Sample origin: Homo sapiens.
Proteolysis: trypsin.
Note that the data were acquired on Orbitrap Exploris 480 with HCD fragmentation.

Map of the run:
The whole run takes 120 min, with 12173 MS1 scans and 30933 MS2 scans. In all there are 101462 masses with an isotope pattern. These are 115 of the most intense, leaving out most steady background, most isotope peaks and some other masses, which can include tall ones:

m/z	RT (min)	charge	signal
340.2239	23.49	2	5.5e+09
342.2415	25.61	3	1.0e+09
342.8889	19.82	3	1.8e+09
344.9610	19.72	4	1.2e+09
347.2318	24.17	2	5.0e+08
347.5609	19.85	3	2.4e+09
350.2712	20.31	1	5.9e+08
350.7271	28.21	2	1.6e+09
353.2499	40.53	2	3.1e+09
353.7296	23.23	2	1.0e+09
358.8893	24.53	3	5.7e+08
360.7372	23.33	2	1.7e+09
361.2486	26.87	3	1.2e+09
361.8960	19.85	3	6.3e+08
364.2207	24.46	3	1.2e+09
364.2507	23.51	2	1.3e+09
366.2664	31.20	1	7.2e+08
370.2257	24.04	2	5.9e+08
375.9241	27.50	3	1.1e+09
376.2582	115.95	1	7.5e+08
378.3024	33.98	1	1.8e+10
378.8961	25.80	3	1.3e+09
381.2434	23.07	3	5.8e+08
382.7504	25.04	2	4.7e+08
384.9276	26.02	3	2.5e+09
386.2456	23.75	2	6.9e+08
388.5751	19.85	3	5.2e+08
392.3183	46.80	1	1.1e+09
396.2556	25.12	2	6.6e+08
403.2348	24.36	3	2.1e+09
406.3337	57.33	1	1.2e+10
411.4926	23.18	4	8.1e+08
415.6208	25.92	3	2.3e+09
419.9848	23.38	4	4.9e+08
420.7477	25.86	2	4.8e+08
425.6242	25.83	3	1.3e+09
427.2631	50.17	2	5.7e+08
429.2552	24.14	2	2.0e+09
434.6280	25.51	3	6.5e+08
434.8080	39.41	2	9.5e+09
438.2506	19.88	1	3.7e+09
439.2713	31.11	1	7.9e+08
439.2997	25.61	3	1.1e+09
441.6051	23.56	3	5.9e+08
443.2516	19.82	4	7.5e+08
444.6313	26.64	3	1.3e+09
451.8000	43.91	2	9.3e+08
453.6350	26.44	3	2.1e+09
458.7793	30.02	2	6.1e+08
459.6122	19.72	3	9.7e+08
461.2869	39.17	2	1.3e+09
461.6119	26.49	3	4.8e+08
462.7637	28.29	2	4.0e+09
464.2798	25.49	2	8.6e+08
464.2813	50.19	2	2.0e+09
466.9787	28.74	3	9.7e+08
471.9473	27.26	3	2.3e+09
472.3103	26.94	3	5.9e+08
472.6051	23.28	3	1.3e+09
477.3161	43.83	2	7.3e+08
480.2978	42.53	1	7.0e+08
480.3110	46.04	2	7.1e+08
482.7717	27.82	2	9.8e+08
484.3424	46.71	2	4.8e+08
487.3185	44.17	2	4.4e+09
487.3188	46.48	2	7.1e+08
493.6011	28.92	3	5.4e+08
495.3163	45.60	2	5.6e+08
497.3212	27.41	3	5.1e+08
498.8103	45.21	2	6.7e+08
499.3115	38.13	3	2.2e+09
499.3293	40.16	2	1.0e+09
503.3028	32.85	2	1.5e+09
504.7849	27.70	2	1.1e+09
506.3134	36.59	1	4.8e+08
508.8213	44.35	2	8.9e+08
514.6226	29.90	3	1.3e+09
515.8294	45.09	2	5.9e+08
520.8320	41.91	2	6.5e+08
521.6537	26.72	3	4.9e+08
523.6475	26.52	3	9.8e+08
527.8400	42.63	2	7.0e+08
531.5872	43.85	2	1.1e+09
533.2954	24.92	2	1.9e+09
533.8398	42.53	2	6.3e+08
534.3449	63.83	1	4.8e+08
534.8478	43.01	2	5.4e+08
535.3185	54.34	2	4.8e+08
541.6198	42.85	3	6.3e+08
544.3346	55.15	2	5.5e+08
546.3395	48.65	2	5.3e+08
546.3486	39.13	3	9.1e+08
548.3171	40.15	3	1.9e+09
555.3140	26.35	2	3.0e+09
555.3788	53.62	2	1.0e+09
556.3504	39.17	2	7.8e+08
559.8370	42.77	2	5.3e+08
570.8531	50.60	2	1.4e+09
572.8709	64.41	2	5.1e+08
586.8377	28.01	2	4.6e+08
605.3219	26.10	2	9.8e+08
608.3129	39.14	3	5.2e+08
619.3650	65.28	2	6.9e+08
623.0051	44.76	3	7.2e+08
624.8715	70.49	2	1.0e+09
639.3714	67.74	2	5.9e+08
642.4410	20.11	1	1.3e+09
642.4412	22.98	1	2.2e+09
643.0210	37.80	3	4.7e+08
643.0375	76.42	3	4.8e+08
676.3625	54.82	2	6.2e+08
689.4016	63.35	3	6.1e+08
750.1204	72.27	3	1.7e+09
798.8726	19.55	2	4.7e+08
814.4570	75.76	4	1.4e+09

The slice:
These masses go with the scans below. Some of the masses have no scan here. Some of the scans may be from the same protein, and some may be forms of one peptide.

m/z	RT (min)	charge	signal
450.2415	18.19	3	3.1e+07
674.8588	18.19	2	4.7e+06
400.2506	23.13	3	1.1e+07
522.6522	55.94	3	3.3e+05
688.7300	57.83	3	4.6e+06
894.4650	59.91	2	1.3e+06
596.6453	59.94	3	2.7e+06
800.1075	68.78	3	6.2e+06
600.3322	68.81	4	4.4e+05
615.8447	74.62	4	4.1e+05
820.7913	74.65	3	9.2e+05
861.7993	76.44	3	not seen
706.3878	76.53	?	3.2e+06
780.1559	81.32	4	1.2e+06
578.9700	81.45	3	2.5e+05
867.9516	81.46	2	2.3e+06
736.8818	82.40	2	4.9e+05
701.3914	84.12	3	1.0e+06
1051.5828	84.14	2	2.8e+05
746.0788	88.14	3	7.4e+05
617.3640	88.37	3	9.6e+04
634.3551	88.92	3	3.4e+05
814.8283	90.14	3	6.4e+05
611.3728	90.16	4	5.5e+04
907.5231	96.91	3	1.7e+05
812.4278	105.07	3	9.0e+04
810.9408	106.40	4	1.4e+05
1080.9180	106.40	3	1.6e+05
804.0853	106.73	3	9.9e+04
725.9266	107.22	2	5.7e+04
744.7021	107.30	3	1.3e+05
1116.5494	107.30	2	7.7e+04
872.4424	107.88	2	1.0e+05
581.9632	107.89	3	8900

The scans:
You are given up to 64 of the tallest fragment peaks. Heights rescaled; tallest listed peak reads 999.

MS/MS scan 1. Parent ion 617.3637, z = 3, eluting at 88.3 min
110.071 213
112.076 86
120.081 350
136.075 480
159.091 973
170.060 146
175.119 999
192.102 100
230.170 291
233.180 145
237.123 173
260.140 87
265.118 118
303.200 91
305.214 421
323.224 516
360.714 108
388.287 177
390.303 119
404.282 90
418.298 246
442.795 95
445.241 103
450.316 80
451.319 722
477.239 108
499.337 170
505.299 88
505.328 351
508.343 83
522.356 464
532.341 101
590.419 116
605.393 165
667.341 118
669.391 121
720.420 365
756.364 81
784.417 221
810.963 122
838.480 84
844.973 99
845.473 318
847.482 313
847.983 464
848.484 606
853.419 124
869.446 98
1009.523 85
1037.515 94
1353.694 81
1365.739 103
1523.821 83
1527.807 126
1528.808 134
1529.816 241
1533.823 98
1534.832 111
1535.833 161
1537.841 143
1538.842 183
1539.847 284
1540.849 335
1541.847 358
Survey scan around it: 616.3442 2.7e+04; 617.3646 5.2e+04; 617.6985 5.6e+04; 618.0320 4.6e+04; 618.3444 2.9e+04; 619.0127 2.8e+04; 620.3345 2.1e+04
Fragment matches:
- 175.119: y1
- 667.341: y5
- 853.419: y6
- 442.795: b2²⁺
- 499.337: b3²⁺
- 838.480: b8²⁺
- 120.081: F immonium
- 136.075: Y immonium
- 159.091: W immonium
- 305.214: intact tag
Match: (+304.21)-FK(+304.21)LWYTLDR
Probability: 0.90

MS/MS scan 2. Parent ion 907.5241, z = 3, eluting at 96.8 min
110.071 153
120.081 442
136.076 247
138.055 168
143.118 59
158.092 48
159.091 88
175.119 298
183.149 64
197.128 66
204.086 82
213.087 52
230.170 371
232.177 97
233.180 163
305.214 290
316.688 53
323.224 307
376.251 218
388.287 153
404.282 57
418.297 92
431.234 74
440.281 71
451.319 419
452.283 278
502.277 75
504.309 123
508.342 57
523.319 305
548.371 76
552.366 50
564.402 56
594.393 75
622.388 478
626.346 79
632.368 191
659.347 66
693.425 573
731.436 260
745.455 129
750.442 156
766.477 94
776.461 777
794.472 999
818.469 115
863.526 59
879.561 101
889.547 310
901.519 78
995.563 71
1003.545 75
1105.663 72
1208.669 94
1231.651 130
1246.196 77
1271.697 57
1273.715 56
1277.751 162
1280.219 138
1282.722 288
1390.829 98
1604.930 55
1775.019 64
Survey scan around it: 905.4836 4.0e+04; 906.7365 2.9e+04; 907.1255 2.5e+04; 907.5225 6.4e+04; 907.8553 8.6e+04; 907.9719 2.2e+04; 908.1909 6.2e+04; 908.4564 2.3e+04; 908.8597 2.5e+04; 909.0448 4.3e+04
Fragment matches:
- 175.119: y1
- 431.234: y4
- 1105.663: y7
- 1277.751: y9
- 1390.829: y10
- 745.455: y11²⁺
- 1604.930: y12
- 1775.019: y14
- 995.563: y16²⁺
- 376.251: b1
- 504.309: b2
- 632.368: b3
- 731.436: b4
- 818.469: b5
- 1003.545: b7
- 1231.651: b9
- 1273.715: b19²⁺
- 158.092: y1-NH3
- 901.519: p-H2O³⁺
- 305.214: intact tag
Match: (+304.21)-AQQVSQGLDVLTAK(+304.21)VE(+14.02)NAAR
Probability: 0.85

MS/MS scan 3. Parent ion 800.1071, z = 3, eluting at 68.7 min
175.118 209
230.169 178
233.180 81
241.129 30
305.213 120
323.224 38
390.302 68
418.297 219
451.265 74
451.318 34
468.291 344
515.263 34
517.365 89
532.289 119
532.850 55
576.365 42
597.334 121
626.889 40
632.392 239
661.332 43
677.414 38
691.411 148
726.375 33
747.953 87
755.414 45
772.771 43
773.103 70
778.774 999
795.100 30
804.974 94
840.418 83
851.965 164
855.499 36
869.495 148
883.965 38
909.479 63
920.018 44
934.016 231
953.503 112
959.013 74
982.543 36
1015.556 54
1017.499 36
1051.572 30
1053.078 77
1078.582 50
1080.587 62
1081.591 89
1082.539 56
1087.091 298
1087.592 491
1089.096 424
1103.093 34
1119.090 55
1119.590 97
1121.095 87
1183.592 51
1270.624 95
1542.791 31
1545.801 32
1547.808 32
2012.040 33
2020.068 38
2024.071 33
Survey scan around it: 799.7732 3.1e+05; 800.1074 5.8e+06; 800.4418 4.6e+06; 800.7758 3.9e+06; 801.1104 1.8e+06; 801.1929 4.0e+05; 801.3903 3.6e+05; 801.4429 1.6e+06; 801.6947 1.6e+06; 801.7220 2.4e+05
Fragment matches:
- 175.118: y1
- 532.289: y4
- 661.332: y5
- 1017.499: y8
- 883.965: y12²⁺
- 418.297: b1
- 517.365: b2
- 632.392: b3
- 532.850: b4²⁺
- 576.365: b5²⁺
- 626.889: b6²⁺
- 691.411: b7²⁺
- 747.953: b8²⁺
- 804.974: b9²⁺
- 869.495: b10²⁺
- 934.016: b11²⁺
- 982.543: b12²⁺
- 468.291: y4-CH4SO
- 515.263: y4-NH3
- 597.334: y5-CH4SO
- 726.375: y6-CH4SO
- 840.418: y7-CH4SO
- 953.503: y8-CH4SO
- 1082.539: y9-CH4SO
- 1183.592: y10-CH4SO
- 1270.624: y11-CH4SO
- 851.965: y12-CH4SO²⁺
- 390.302: a1
- 778.774: p-CH4SO³⁺
- 305.213: intact tag
Match: (+304.21)-LVDK(+304.21)STELNEEPLM(+15.99)R
Probability: 0.99

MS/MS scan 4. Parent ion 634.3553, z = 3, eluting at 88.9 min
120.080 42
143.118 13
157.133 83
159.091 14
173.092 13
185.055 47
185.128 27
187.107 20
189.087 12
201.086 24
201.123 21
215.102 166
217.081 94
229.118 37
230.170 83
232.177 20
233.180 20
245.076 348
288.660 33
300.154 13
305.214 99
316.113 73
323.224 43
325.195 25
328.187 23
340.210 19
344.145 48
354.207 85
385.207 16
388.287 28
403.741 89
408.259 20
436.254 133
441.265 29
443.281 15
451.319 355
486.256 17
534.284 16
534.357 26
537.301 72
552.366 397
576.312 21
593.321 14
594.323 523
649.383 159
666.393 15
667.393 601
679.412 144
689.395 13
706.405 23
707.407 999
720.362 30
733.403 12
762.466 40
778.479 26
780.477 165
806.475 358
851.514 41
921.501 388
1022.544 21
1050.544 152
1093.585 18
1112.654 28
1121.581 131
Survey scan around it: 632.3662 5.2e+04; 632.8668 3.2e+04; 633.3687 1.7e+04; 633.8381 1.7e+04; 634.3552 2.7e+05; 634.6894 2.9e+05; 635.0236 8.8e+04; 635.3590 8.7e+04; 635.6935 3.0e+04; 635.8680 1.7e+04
Fragment matches:
- 451.319: y1
- 552.366: y2
- 667.393: y3
- 780.477: y4
- 851.514: y5
- 733.403: y11²⁺
- 436.254: b1
- 537.301: b2
- 594.323: b3
- 707.407: b4
- 806.475: b5
- 921.501: b6
- 1050.544: b7
- 1121.581: b8
- 534.357: y2-H2O
- 649.383: y3-H2O
- 325.195: y3-H2O²⁺
- 762.466: y4-H2O
- 576.312: b3-H2O
- 689.395: b4-H2O
- 408.259: a1
- 679.412: a4
- 778.479: a5
- 1022.544: a7
- 1093.585: a8
- 157.133: internal-AI-CO
- 173.092: internal-EA-CO
- 185.128: internal-AI
- 187.107: internal-VD-CO
- 189.087: internal-DT-CO
- 201.086: internal-EA
- 201.123: internal-ID-CO
- 215.102: internal-VD
- 217.081: internal-DT
- 229.118: internal-ID
- 245.076: internal-DE
- 300.154: internal-AID
- 316.113: internal-DEA
- 328.187: internal-LVD
- 344.145: internal-VDE
- 385.207: internal-GLVD
- 305.214: intact tag
Match: (+304.21)-MTGLVDEAIDTK(+304.21)
Probability: 0.99

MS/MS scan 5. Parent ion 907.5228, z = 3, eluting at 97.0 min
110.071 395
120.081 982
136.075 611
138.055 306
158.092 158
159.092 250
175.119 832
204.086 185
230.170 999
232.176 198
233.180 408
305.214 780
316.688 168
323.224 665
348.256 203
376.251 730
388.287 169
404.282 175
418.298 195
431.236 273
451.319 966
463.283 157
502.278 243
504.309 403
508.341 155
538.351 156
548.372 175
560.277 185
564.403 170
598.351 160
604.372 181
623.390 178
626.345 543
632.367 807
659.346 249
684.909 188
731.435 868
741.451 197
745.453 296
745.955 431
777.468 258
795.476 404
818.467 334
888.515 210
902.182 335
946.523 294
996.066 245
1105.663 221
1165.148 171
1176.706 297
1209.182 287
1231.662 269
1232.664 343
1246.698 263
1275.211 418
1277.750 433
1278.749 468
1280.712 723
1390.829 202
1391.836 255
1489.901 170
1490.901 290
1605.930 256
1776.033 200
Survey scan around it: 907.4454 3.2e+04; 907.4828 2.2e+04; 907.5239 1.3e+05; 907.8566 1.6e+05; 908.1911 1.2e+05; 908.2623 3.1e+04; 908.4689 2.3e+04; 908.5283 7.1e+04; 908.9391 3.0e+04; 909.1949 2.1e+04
The same precursor as scan 2 and at about the same time. Recurring here: that scan's b5, b9, y1, y4, y7, y9, y10 and y11²⁺.
Fragment matches:
- 175.119: y1
- 431.236: y4
- 1105.663: y7
- 1176.706: y8
- 1277.750: y9
- 1390.829: y10
- 1489.901: y11
- 745.453: y11²⁺
- 376.251: b1
- 504.309: b2
- 632.367: b3
- 731.435: b4
- 818.467: b5
- 946.523: b6
- 1231.662: b9
- 158.092: y1-NH3
- 348.256: a1
- 604.372: a3
- 305.214: intact tag
- 745.955: y11²⁺ 13C
- 1232.664: b9 13C
- 1278.749: y9 13C
- 1391.836: y10 13C
- 1490.901: y11 13C
Match: (+304.21)-AQQVSQGLDVLTAK(+304.21)VE(+14.02)NAAR
Probability: 0.55

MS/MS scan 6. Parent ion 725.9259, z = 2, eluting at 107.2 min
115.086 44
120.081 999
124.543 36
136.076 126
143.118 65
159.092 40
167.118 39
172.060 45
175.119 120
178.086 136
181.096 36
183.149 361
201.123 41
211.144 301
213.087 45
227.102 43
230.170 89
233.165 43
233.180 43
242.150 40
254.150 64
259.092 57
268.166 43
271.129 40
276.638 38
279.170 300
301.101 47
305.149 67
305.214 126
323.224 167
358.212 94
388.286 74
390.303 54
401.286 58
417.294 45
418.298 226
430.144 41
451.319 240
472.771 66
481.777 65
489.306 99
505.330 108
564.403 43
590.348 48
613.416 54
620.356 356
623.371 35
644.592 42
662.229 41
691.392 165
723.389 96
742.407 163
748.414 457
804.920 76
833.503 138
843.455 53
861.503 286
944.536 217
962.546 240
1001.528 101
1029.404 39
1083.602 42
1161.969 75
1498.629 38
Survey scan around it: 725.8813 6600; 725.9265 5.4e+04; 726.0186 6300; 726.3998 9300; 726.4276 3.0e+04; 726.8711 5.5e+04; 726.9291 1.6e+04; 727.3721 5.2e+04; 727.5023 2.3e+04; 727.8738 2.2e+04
Fragment matches:
- 279.170: y2
- 489.306: y4
- 590.348: y5
- 418.298: b1
- 505.330: b2
- 620.356: b3
- 691.392: b4
- 748.414: b5
- 861.503: b6
- 962.546: b7
- 944.536: b7-H2O
- 390.303: a1
- 833.503: a6
- 183.149: internal-PL-CO
- 211.144: internal-PL
- 242.150: internal-AGI
- 358.212: internal-PLF
- 120.081: F immonium
- 305.214: intact tag
Match: (+304.21)-LSDAGITPLFL
Probability: 0.99

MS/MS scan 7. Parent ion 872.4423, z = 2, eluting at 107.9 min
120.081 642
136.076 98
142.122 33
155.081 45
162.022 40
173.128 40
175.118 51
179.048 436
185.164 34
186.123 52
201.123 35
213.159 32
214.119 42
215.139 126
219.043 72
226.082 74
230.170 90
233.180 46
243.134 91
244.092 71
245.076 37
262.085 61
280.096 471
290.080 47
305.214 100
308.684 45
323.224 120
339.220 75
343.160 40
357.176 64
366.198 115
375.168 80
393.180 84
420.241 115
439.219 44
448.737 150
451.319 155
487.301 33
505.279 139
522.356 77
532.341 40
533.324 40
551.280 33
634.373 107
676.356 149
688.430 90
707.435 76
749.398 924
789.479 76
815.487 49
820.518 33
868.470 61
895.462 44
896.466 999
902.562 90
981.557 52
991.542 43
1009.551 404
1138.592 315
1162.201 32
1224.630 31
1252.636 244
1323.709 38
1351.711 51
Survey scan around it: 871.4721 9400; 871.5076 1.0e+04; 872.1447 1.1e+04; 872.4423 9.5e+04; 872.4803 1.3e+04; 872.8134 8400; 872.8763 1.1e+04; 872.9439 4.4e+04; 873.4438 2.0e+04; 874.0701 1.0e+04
Fragment matches:
- 179.048: y1
- 280.096: y2
- 393.180: y3
- 420.241: b1
- 533.324: b2
- 634.373: b3
- 749.398: b4
- 896.466: b5
- 1009.551: b6
- 1138.592: b7
- 1252.636: b8
- 1351.711: b9
- 262.085: y2-H2O
- 375.168: y3-H2O
- 991.542: b6-H2O
- 868.470: a5
- 981.557: a6
- 1323.709: a9
- 185.164: internal-VL-CO
- 186.123: internal-NV-CO
- 213.159: internal-VL
- 214.119: internal-NV
- 215.139: internal-LT
- 226.082: internal-EN-H2O
- 243.134: internal-LE
- 244.092: internal-EN
- 343.160: internal-ENV
- 357.176: internal-LEN
- 120.081: F immonium
- 305.214: intact tag
Match: (+304.21)-DLTDFLENVLTC(+57.02)
Probability: 0.99

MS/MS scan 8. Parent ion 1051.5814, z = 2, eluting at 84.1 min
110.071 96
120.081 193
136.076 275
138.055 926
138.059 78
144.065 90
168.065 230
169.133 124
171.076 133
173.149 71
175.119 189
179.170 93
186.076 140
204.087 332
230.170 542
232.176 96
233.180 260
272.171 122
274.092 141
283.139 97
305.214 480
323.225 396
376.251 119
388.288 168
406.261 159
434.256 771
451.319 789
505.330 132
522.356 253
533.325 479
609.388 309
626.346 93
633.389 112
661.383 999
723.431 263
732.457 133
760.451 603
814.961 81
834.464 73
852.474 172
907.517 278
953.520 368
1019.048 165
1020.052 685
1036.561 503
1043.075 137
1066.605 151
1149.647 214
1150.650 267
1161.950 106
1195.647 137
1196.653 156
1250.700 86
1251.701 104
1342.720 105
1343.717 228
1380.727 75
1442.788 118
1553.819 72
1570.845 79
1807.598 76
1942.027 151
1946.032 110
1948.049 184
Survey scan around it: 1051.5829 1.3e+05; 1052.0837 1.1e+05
Fragment matches:
- 451.319: y1
- 522.356: y2
- 609.388: y3
- 723.431: y4
- 852.474: y5
- 953.520: y6
- 1066.605: y7
- 1195.647: y8
- 1342.720: y9
- 434.256: b1
- 533.325: b2
- 661.383: b3
- 760.451: b4
- 907.517: b5
- 1036.561: b6
- 1149.647: b7
- 1250.700: b8
- 834.464: y5-H2O
- 406.261: a1
- 505.330: a2
- 633.389: a3
- 732.457: a4
- 1043.075: p-NH3²⁺
- 120.081: F immonium
- 305.214: intact tag
- 1150.650: b7 13C
- 1196.653: y8 13C
- 1251.701: b8 13C
Match: (+304.21)-EVQVFEITENSAK(+304.21)
Probability: 0.99

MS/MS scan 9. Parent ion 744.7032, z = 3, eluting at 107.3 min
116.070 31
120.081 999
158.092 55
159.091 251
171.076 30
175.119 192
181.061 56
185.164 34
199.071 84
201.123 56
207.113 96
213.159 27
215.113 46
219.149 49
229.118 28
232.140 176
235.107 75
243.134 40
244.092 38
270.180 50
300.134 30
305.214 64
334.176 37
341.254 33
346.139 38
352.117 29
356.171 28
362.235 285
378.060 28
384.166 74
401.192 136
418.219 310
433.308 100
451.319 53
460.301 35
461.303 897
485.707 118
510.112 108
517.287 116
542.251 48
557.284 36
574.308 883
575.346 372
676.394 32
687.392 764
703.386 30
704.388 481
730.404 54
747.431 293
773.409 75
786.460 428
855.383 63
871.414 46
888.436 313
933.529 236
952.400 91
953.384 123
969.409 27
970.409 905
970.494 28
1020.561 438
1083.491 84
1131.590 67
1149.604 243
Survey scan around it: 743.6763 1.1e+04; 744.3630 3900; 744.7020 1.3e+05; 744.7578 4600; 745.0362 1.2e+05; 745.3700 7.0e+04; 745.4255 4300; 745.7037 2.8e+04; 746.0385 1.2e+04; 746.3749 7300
Fragment matches:
- 175.119: y1
- 232.140: y2
- 418.219: y3
- 517.287: y4
- 574.308: y5
- 687.392: y6
- 786.460: y7
- 933.529: y8
- 1020.561: y9
- 1149.604: y10
- 362.235: b1
- 461.303: b2
- 575.346: b3
- 704.388: b4
- 855.383: b5
- 970.409: b6
- 1083.491: b7
- 158.092: y1-NH3
- 215.113: y2-NH3
- 401.192: y3-NH3
- 557.284: y5-NH3
- 1131.590: y10-H2O
- 952.400: b6-H2O
- 953.384: b6-NH3
- 433.308: a2
- 676.394: a4
- 185.164: internal-VL-CO
- 201.123: internal-DI-CO
- 207.113: internal-SF-CO
- 213.159: internal-VL
- 229.118: internal-DI
- 235.107: internal-SF
- 243.134: internal-IE
- 244.092: internal-NE
- 270.180: internal-VLG
- 334.176: internal-SFV
- 510.112: internal-NEC(+47.98)D
- 120.081: F immonium
- 159.091: W immonium
- 305.214: intact tag
Match: (+304.21)-GVNEC(+47.98)DIESFVLGVWGR
Probability: 0.90

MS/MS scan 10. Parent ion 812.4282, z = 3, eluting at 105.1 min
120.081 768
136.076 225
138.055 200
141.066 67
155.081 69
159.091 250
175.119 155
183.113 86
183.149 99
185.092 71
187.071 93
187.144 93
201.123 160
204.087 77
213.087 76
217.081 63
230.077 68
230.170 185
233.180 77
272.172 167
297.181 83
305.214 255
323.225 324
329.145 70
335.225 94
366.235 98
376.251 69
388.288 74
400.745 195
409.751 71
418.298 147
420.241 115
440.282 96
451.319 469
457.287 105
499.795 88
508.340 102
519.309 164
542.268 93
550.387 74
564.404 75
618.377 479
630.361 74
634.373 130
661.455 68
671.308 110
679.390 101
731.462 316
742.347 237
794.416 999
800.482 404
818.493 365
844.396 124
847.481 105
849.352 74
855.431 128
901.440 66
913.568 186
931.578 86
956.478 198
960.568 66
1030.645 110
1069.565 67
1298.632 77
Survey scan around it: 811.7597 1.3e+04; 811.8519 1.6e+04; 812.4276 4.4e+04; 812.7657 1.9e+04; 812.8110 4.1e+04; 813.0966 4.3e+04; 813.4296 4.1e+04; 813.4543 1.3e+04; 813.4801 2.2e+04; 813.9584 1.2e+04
Fragment matches: -
Match: not identified

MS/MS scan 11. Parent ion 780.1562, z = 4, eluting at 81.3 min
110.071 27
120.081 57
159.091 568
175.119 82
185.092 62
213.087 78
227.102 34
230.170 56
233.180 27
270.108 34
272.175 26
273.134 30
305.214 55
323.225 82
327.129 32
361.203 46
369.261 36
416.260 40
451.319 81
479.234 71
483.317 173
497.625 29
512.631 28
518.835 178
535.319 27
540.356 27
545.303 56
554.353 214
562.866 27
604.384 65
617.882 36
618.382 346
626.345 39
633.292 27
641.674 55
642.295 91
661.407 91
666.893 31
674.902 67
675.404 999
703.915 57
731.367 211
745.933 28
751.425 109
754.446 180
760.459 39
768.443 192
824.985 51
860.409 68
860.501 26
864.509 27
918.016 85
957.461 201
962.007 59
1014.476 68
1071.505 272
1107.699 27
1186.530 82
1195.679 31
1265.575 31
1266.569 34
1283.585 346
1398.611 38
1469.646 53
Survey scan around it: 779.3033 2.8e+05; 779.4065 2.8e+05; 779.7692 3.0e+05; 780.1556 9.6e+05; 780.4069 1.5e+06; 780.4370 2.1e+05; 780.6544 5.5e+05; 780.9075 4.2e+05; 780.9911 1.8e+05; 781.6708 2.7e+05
Fragment matches:
- 175.119: y1
- 416.260: y3
- 545.303: y4
- 731.367: y6
- 860.409: y7
- 957.461: y8
- 479.234: y8²⁺
- 1014.476: y9
- 1071.505: y10
- 1186.530: y11
- 1283.585: y12
- 642.295: y12²⁺
- 1398.611: y13
- 1469.646: y14
- 369.261: b1²⁺
- 483.317: b3²⁺
- 518.835: b4²⁺
- 1107.699: b5
- 554.353: b5²⁺
- 618.382: b6²⁺
- 675.404: b7²⁺
- 768.443: b8²⁺
- 824.985: b9²⁺
- 860.501: b10²⁺
- 918.016: b11²⁺
- 1265.575: y12-H2O
- 633.292: y12-H2O²⁺
- 666.893: b7-NH3²⁺
- 185.092: internal-DP-CO
- 213.087: internal-DP
- 227.102: internal-PE
- 270.108: internal-PN(+0.98)G
- 327.129: internal-PN(+0.98)GG
- 159.091: W immonium
- 305.214: intact tag
- 1266.569: y12-H2O 13C
Match: (+304.21)-K(+304.21)IDAAQNWLADPN(+0.98)GGPEGEEQIR
Probability: 0.99

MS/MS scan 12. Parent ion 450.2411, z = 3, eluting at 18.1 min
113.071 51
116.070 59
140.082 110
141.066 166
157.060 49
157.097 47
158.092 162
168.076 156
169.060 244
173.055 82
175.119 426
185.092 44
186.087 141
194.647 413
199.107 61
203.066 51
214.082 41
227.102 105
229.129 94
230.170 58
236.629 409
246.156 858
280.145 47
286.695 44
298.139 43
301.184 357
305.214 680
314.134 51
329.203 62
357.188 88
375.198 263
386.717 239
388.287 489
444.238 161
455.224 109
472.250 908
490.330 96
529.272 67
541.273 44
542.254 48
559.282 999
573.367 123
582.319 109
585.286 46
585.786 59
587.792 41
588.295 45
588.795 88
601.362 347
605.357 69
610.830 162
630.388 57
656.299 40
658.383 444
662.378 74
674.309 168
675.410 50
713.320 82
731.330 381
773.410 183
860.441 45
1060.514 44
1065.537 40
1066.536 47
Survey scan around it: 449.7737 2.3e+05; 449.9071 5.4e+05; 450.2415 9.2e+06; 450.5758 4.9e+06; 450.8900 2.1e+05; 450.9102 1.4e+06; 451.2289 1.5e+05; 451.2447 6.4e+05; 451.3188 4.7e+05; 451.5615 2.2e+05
Fragment matches:
- 175.119: y1
- 246.156: y2
- 375.198: y3
- 472.250: y4
- 236.629: y4²⁺
- 559.282: y5
- 280.145: y5²⁺
- 674.309: y6
- 731.330: y7
- 582.319: y8²⁺
- 610.830: y9²⁺
- 186.087: b2
- 675.410: b4
- 229.129: y2-NH3
- 357.188: y3-H2O
- 455.224: y4-NH3
- 541.273: y5-H2O
- 542.254: y5-NH3
- 656.299: y6-H2O
- 713.320: y7-H2O
- 168.076: b2-H2O
- 169.060: b2-NH3
- 601.362: b3-NH3
- 301.184: b3-NH3²⁺
- 658.383: b4-NH3
- 329.203: b4-H2O²⁺
- 773.410: b5-NH3
- 386.717: b5-H2O²⁺
- 860.441: b6-NH3
- 158.092: a2
- 444.238: p-H2O³⁺
- 157.097: internal-SP-CO
- 173.055: internal-GD
- 185.092: internal-SP
- 199.107: internal-PE-CO
- 203.066: internal-DS
- 227.102: internal-PE
- 298.139: internal-PEA
- 314.134: internal-SPE
- 490.330: internal-GK(+304.21)
- 605.357: internal-K(+304.21)GD
- 662.378: internal-GK(+304.21)GD
- 305.214: intact tag
Match: QGK(+304.21)GDSPEAR
Probability: 0.99

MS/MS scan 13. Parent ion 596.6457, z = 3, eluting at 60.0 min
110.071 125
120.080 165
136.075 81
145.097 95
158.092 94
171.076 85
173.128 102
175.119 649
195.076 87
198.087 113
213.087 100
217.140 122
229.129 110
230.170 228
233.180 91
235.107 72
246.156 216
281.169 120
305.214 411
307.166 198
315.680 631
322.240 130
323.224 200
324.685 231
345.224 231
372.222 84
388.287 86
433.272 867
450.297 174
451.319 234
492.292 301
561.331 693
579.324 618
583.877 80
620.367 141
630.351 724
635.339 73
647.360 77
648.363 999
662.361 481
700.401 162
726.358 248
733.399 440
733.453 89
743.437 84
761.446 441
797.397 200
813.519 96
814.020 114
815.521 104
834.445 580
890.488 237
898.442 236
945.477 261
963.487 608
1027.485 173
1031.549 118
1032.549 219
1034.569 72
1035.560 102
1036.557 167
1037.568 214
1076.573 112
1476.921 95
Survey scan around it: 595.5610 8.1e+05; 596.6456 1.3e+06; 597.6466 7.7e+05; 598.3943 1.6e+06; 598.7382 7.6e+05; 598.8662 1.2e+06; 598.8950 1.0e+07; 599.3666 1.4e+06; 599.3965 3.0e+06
Fragment matches:
- 175.119: y1
- 246.156: y2
- 345.224: y3
- 492.292: y4
- 579.324: y5
- 726.358: y6
- 797.397: y7
- 898.442: y8
- 1027.485: y9
- 433.272: b1
- 561.331: b2
- 648.363: b3
- 761.446: b4
- 890.488: b5
- 158.092: y1-NH3
- 229.129: y2-NH3
- 662.361: y6-CH4SO
- 733.399: y7-CH4SO
- 834.445: y8-CH4SO
- 963.487: y9-CH4SO
- 1076.573: y10-CH4SO
- 630.351: b3-H2O
- 743.437: b4-H2O
- 620.367: a3
- 733.453: a4
- 235.107: internal-SF
- 120.080: F immonium
- 305.214: intact tag
Match: (+304.21)-QQSLETAM(+15.99)SFVAR
Probability: 0.99

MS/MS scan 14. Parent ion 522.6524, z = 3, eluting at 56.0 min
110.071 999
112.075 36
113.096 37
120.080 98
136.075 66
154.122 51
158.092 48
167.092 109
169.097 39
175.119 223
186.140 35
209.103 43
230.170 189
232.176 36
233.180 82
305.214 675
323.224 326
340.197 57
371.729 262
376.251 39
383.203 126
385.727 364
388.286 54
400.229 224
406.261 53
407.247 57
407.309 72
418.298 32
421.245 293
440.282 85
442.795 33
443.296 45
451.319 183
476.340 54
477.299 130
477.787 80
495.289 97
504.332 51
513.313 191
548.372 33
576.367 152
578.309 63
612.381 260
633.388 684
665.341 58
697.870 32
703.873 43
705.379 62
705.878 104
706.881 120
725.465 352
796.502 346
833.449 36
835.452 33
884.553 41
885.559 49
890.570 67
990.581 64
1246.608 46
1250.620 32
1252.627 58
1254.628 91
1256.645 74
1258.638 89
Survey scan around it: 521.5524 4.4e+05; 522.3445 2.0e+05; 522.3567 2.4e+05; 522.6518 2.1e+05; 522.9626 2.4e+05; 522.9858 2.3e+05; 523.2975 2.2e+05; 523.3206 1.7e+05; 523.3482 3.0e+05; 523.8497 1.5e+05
Fragment matches:
- 175.119: y1
- 400.229: y4
- 513.313: y5
- 612.381: y6
- 725.465: y7
- 796.502: y8
- 990.581: y10
- 406.261: b1
- 477.299: b2
- 576.367: b3
- 633.388: b4
- 385.727: b5²⁺
- 421.245: b6²⁺
- 477.787: b7²⁺
- 158.092: y1-NH3
- 383.203: y4-NH3
- 548.372: a3
- 169.097: internal-PA
- 209.103: internal-HA
- 110.071: H immonium
- 305.214: intact tag
Match: (+304.21)-TAVGHALVLPAGR
Probability: 0.99

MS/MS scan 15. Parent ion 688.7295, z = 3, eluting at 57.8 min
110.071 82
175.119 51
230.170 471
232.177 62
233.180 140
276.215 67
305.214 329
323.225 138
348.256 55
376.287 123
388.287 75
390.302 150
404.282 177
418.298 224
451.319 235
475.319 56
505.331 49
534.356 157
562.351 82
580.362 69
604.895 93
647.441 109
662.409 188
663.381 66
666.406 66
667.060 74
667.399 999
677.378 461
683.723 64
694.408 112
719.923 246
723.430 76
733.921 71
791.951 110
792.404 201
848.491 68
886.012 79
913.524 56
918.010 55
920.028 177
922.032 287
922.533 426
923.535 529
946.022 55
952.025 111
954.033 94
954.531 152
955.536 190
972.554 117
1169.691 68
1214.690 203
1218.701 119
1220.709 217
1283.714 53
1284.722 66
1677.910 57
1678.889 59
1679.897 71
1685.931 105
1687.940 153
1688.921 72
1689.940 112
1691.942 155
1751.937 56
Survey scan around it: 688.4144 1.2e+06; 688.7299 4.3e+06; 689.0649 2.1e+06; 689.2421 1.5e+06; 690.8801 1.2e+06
Fragment matches:
- 451.319: y1
- 694.408: y6²⁺
- 418.298: b1
- 475.319: b2
- 562.351: b3
- 677.378: b4
- 792.404: b5
- 733.921: b8²⁺
- 647.441: y3-CH4SO
- 662.409: y6-CH4SO²⁺
- 390.302: a1
- 534.356: a3
- 667.399: p-CH4SO³⁺
- 305.214: intact tag
Match: (+304.21)-LGSN(+0.98)DK(+304.21)EIM(+15.99)K(+304.21)
Probability: 0.98

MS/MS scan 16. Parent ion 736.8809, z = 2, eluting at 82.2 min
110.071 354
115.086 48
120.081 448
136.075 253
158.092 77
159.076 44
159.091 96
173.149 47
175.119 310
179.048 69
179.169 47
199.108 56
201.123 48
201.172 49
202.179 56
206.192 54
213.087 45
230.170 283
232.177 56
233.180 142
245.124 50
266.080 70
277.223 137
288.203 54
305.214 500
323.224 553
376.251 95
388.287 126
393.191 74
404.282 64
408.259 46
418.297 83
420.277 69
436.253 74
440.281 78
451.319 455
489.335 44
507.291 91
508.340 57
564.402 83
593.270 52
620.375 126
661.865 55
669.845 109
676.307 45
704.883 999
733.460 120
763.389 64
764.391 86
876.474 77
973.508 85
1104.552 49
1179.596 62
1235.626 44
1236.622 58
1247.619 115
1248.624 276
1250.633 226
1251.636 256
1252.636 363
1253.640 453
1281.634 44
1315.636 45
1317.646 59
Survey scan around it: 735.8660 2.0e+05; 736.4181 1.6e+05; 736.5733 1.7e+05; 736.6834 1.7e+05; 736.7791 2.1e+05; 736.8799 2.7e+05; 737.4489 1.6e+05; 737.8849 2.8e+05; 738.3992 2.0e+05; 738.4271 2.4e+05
Fragment matches:
- 175.119: y1
- 393.191: y3
- 593.270: y5
- 436.253: b1
- 507.291: b2
- 620.375: b3
- 733.460: b4
- 158.092: y1-NH3
- 245.124: y2-NH3
- 676.307: y6-CH4SO
- 973.508: y9-CH4SO
- 408.259: a1
- 704.883: p-CH4SO²⁺
- 305.214: intact tag
Match: (+304.21)-MALLM(+15.99)AEMSR
Probability: 0.90

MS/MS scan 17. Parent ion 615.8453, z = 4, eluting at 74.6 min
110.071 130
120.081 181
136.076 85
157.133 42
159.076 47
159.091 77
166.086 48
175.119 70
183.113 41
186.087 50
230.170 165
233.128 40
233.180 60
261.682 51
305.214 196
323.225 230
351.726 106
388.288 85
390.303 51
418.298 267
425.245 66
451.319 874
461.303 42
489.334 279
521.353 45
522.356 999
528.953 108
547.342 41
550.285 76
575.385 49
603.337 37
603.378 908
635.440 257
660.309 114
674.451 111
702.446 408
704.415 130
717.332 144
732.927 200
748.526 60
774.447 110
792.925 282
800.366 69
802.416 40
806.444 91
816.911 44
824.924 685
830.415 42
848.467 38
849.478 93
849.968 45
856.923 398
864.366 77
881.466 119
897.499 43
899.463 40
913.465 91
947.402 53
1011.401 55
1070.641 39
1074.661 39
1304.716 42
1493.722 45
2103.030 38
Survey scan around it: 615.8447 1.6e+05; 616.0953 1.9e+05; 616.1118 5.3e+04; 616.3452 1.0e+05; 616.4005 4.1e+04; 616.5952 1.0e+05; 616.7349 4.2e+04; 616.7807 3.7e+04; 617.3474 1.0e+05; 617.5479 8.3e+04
Fragment matches:
- 451.319: y1
- 522.356: y2
- 261.682: y2²⁺
- 635.440: y3
- 748.526: y4
- 704.415: y9²⁺
- 732.927: y10²⁺
- 806.444: y11²⁺
- 418.298: b1
- 489.334: b2
- 603.378: b3
- 702.446: b4
- 849.478: b5
- 856.923: b12²⁺
- 913.465: b13²⁺
- 774.447: y11-CH4SO²⁺
- 390.303: a1
- 575.385: a3
- 674.451: a4
- 186.087: internal-AN
- 660.309: internal-PYRQD
- 136.076: Y immonium
- 305.214: intact tag
Match: (+304.21)-LANVM(+15.99)M(+15.99)GPYRQDLLAK(+304.21)
Probability: 0.99

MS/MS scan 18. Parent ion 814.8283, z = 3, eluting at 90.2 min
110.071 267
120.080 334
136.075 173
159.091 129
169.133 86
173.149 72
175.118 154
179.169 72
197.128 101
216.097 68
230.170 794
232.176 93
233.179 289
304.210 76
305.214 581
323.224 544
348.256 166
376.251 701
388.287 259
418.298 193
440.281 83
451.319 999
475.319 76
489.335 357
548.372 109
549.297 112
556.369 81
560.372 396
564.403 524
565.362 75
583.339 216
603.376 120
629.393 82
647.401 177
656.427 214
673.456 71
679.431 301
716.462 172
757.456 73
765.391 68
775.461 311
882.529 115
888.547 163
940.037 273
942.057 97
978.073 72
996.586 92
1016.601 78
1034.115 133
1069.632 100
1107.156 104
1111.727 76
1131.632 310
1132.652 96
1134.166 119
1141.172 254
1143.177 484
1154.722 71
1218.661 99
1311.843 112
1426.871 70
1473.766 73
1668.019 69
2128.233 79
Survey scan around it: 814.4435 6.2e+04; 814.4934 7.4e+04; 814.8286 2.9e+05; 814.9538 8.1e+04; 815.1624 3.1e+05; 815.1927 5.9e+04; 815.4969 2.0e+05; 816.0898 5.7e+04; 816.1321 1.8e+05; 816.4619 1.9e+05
Fragment matches:
- 451.319: y1
- 564.403: y2
- 679.431: y3
- 1111.727: y4
- 556.369: y4²⁺
- 1311.843: y6
- 656.427: y6²⁺
- 1426.871: y7
- 1668.019: y9
- 942.057: y11²⁺
- 1034.115: y13²⁺
- 376.251: b1
- 489.335: b2
- 560.372: b3
- 647.401: b4
- 775.461: b5
- 888.547: b6
- 1016.601: b7
- 1131.632: b8
- 1218.661: b9
- 882.529: b11²⁺
- 940.037: b12²⁺
- 996.586: b13²⁺
- 629.393: b4-H2O
- 757.456: b5-H2O
- 348.256: a1
- 216.097: internal-SQ
- 305.214: intact tag
Match: (+304.21)-ALASQLQDSLK(+304.21)DLK(+304.21)
Probability: 0.99

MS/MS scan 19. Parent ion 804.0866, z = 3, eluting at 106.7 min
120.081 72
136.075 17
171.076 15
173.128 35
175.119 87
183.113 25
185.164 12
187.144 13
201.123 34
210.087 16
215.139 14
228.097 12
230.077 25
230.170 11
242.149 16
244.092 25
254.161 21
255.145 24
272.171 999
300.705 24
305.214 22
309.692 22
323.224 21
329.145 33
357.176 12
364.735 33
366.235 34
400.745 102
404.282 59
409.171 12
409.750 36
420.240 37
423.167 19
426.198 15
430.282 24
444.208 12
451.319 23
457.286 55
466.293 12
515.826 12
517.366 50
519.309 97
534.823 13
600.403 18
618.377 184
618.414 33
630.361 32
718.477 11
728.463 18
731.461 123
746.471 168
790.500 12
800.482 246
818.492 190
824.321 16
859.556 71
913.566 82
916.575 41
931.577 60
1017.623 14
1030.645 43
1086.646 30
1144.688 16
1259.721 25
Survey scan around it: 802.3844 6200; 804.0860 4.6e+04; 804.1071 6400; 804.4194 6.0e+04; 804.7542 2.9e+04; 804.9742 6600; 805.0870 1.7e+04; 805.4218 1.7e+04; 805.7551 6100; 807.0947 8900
Fragment matches:
- 175.119: y1
- 272.171: y2
- 423.167: y3
- 824.321: y7
- 420.240: b1
- 519.309: b2
- 618.377: b3
- 731.461: b4
- 818.492: b5
- 931.577: b6
- 1030.645: b7
- 1144.688: b8
- 1259.721: b9
- 254.161: y2-H2O
- 255.145: y2-NH3
- 800.482: b5-H2O
- 913.566: b6-H2O
- 790.500: a5
- 173.128: internal-LS-CO
- 183.113: internal-LS-H2O
- 187.144: internal-LT-CO
- 201.123: internal-LS
- 215.139: internal-LT
- 230.077: internal-ND
- 329.145: internal-VND
- 444.208: internal-NDLT
- 305.214: intact tag
Match: (+304.21)-DVVLSIVNDLTIAESNC(+47.98)PR
Probability: 0.90

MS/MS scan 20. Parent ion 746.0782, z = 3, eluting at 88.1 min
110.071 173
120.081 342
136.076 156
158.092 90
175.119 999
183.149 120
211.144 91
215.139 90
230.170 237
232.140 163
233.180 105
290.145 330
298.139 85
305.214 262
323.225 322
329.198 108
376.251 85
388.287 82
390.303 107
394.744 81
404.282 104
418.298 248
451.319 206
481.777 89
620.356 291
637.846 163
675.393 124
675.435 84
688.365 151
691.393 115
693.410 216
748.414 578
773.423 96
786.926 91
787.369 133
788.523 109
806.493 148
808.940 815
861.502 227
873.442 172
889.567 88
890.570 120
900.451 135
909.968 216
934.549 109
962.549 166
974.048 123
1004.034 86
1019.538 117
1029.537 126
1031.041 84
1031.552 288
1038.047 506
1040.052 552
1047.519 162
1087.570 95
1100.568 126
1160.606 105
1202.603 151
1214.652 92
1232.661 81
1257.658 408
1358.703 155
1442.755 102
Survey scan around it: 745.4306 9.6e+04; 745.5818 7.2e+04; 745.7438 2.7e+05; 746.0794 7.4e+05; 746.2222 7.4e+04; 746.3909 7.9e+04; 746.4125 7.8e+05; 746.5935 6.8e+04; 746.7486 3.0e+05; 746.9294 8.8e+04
Against scan 6, the neutral mass is about 785.38 Da heavier. The peaks in common include scan 6's b1, b3, b4, b5, b6 and b7.
Fragment matches:
- 175.119: y1
- 290.145: y2
- 637.846: y10²⁺
- 688.365: y11²⁺
- 773.423: y13²⁺
- 808.940: y14²⁺
- 909.968: y16²⁺
- 418.298: b1
- 620.356: b3
- 691.393: b4
- 748.414: b5
- 861.502: b6
- 962.549: b7
- 974.048: b15²⁺
- 1031.552: b16²⁺
- 158.092: y1-NH3
- 787.369: y6-NH3
- 900.451: y7-NH3
- 1047.519: y8-NH3
- 1160.606: y9-NH3
- 1257.658: y10-NH3
- 1358.703: y11-NH3
- 390.303: a1
- 934.549: a7
- 183.149: internal-PL-CO
- 211.144: internal-PL
- 215.139: internal-IT
- 120.081: F immonium
- 305.214: intact tag
Match: (+304.21)-LSDAGITPLFLTRQEDR
Probability: 0.99

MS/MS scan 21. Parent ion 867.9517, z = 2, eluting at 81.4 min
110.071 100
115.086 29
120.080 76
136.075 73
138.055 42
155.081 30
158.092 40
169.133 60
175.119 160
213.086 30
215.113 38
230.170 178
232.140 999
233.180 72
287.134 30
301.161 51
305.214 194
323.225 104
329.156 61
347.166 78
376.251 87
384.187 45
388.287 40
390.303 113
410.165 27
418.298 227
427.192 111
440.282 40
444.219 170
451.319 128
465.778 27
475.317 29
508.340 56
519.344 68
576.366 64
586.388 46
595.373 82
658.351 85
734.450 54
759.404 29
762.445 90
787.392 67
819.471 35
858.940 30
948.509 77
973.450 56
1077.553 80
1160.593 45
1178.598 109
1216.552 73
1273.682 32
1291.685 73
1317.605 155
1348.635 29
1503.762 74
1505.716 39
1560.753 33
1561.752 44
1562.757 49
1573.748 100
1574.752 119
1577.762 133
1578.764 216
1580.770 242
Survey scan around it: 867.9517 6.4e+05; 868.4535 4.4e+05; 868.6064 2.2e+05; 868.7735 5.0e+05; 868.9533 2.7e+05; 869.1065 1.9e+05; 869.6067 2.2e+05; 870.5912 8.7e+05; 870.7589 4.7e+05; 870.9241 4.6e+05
Fragment matches:
- 175.119: y1
- 232.140: y2
- 347.166: y3
- 444.219: y4
- 658.351: y6
- 787.392: y7
- 973.450: y9
- 1216.552: y11
- 1317.605: y12
- 418.298: b1
- 519.344: b2
- 576.366: b3
- 762.445: b4
- 819.471: b5
- 948.509: b6
- 1077.553: b7
- 1178.598: b8
- 1291.685: b9
- 1503.762: b11
- 158.092: y1-NH3
- 215.113: y2-NH3
- 329.156: y3-H2O
- 427.192: y4-NH3
- 1160.593: b8-H2O
- 1273.682: b9-H2O
- 390.303: a1
- 734.450: a4
- 858.940: p-H2O²⁺
- 213.086: internal-PD
- 305.214: intact tag
Match: (+304.21)-ITGWGEETLPDGR
Probability: 0.99

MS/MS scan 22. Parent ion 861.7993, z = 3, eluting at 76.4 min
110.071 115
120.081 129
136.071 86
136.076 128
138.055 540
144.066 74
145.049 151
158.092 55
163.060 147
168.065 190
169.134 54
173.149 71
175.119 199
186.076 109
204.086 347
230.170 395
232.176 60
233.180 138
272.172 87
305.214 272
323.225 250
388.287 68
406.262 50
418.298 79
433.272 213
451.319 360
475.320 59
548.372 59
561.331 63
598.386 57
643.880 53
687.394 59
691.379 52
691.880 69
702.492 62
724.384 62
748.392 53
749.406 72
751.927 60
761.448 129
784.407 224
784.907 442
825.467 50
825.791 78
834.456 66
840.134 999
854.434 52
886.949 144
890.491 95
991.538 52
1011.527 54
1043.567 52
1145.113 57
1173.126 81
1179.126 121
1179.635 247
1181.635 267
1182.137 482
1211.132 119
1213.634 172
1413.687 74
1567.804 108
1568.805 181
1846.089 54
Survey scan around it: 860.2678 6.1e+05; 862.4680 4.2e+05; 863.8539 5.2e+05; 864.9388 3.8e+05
Fragment matches:
- 451.319: y1
- 598.386: y2
- 643.880: y8²⁺
- 687.394: y9²⁺
- 1011.527: y15²⁺
- 433.272: b1
- 561.331: b2
- 761.448: b4
- 890.491: b5
- 991.538: b6
- 840.134: p-CH4SO³⁺
- 120.081: F immonium
- 305.214: intact tag
Match: (+304.21)-QQSLETAM(+15.99)SFVARNTFK(+304.21) isolated at M+1
Probability: 0.90

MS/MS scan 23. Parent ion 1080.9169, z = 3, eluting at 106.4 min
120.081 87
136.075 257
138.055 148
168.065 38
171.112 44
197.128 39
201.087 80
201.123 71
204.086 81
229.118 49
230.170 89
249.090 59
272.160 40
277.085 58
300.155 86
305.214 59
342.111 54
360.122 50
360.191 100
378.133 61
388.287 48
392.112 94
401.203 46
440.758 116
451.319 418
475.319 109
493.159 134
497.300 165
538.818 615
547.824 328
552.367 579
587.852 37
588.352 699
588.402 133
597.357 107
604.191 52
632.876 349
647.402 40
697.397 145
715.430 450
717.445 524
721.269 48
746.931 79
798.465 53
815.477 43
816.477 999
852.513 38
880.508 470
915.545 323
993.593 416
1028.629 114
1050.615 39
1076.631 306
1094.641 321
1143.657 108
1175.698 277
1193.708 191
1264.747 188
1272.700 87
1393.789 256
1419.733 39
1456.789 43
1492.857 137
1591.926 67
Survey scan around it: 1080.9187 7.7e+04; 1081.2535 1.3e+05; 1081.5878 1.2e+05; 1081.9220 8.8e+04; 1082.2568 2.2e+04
Fragment matches:
- 451.319: y1
- 552.367: y2
- 715.430: y3
- 816.477: y4
- 915.545: y5
- 1028.629: y6
- 1143.657: y7
- 1272.700: y8
- 1419.733: y9
- 475.319: b2
- 588.402: b3
- 717.445: b4
- 880.508: b5
- 993.593: b6
- 1094.641: b7
- 1193.708: b8
- 1264.747: b9
- 1393.789: b10
- 1492.857: b11
- 1591.926: b12
- 798.465: y4-H2O
- 1456.789: y10-CH4SO
- 1076.631: b7-H2O
- 1175.698: b8-H2O
- 852.513: a5
- 171.112: internal-VA
- 201.087: internal-AE
- 201.123: internal-TV
- 229.118: internal-EV
- 249.090: internal-TM(+15.99)
- 272.160: internal-TVA
- 277.085: internal-M(+15.99)E
- 300.155: internal-VAE
- 360.122: internal-ETM(+15.99)-H2O
- 378.133: internal-ETM(+15.99)
- 392.112: internal-M(+15.99)ED
- 401.203: internal-TVAE
- 493.159: internal-TM(+15.99)ED
- 136.075: Y immonium
- 305.214: intact tag
Match: (+304.21)-GILEYLTVAEVVETM(+15.99)EDLVTYTK(+304.21)
Probability: 0.99

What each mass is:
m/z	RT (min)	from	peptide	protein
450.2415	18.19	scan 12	QGK(+304.21)GDSPEAR	VCL
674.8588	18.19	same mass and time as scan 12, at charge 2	QGK(+304.21)GDSPEAR	VCL
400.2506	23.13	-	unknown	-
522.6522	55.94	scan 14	(+304.21)-TAVGHALVLPAGR	COL6A3
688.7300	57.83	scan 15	(+304.21)-LGSN(+0.98)DK(+304.21)EIM(+15.99)K(+304.21)	TINAGL1
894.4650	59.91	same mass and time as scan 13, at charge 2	(+304.21)-QQSLETAM(+15.99)SFVAR	COL6A3
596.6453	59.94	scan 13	(+304.21)-QQSLETAM(+15.99)SFVAR	COL6A3
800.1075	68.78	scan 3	(+304.21)-LVDK(+304.21)STELNEEPLM(+15.99)R	COL6A3
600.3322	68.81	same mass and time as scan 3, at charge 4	(+304.21)-LVDK(+304.21)STELNEEPLM(+15.99)R	COL6A3
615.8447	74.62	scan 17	(+304.21)-LANVM(+15.99)M(+15.99)GPYRQDLLAK(+304.21)	VCL
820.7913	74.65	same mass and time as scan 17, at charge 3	(+304.21)-LANVM(+15.99)M(+15.99)GPYRQDLLAK(+304.21)	VCL
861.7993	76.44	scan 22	(+304.21)-QQSLETAM(+15.99)SFVARNTFK(+304.21) isolated at M+1	COL6A3
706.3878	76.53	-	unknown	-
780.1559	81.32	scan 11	(+304.21)-K(+304.21)IDAAQNWLADPN(+0.98)GGPEGEEQIR	VCL
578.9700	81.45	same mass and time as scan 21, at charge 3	(+304.21)-ITGWGEETLPDGR	TINAGL1
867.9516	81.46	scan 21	(+304.21)-ITGWGEETLPDGR	TINAGL1
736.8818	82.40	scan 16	(+304.21)-MALLM(+15.99)AEMSR	VCL
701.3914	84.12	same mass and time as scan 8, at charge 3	(+304.21)-EVQVFEITENSAK(+304.21)	COL6A3
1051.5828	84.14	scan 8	(+304.21)-EVQVFEITENSAK(+304.21)	COL6A3
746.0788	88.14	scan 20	(+304.21)-LSDAGITPLFLTRQEDR	COL6A3
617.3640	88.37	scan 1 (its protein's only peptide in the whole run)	(+304.21)-FK(+304.21)LWYTLDR	CYB5R3 (rests on one peptide)
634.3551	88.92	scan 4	(+304.21)-MTGLVDEAIDTK(+304.21)	VCL
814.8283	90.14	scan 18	(+304.21)-ALASQLQDSLK(+304.21)DLK(+304.21)	VCL
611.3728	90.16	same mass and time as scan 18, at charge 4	(+304.21)-ALASQLQDSLK(+304.21)DLK(+304.21)	VCL
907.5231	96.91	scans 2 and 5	(+304.21)-AQQVSQGLDVLTAK(+304.21)VE(+14.02)NAAR	VCL
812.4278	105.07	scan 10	unknown	-
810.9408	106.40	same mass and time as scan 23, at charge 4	(+304.21)-GILEYLTVAEVVETM(+15.99)EDLVTYTK(+304.21)	VCL
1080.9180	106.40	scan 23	(+304.21)-GILEYLTVAEVVETM(+15.99)EDLVTYTK(+304.21)	VCL
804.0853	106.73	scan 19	(+304.21)-DVVLSIVNDLTIAESNC(+47.98)PR	COL6A3
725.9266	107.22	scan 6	(+304.21)-LSDAGITPLFL	COL6A3
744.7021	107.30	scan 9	(+304.21)-GVNEC(+47.98)DIESFVLGVWGR	TINAGL1
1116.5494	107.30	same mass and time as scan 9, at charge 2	(+304.21)-GVNEC(+47.98)DIESFVLGVWGR	TINAGL1
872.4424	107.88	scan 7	(+304.21)-DLTDFLENVLTC(+57.02)	COL6A3
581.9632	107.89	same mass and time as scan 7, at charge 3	(+304.21)-DLTDFLENVLTC(+57.02)	COL6A3

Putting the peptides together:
- Scans 2, 4, 11, 12, 16, 17, 18 and 23: 8 peptides of Vinculin (VCL, P18206). These scans cover residues 140-162, 353-372, 387-409, 451-460, 529-544, 571-584, 709-720 and 994-1003 of its 1134 residues. Scan 5 may belong here too.
- Scans 3, 6, 7, 8, 13, 14, 19, 20 and 22: 9 peptides of Collagen alpha-3(VI) chain (COL6A3, P12111). These scans cover residues 2423-2441, 2484-2500, 2533-2549, 2560-2584, 2797-2811 and 2994-3006 of its 3177 residues.
- Scans 9, 15 and 21: 3 peptides of Tubulointerstitial nephritis antigen-like (TINAGL1, Q9GZM7). These scans cover residues 346-355, 404-416 and 442-458 of its 467 residues.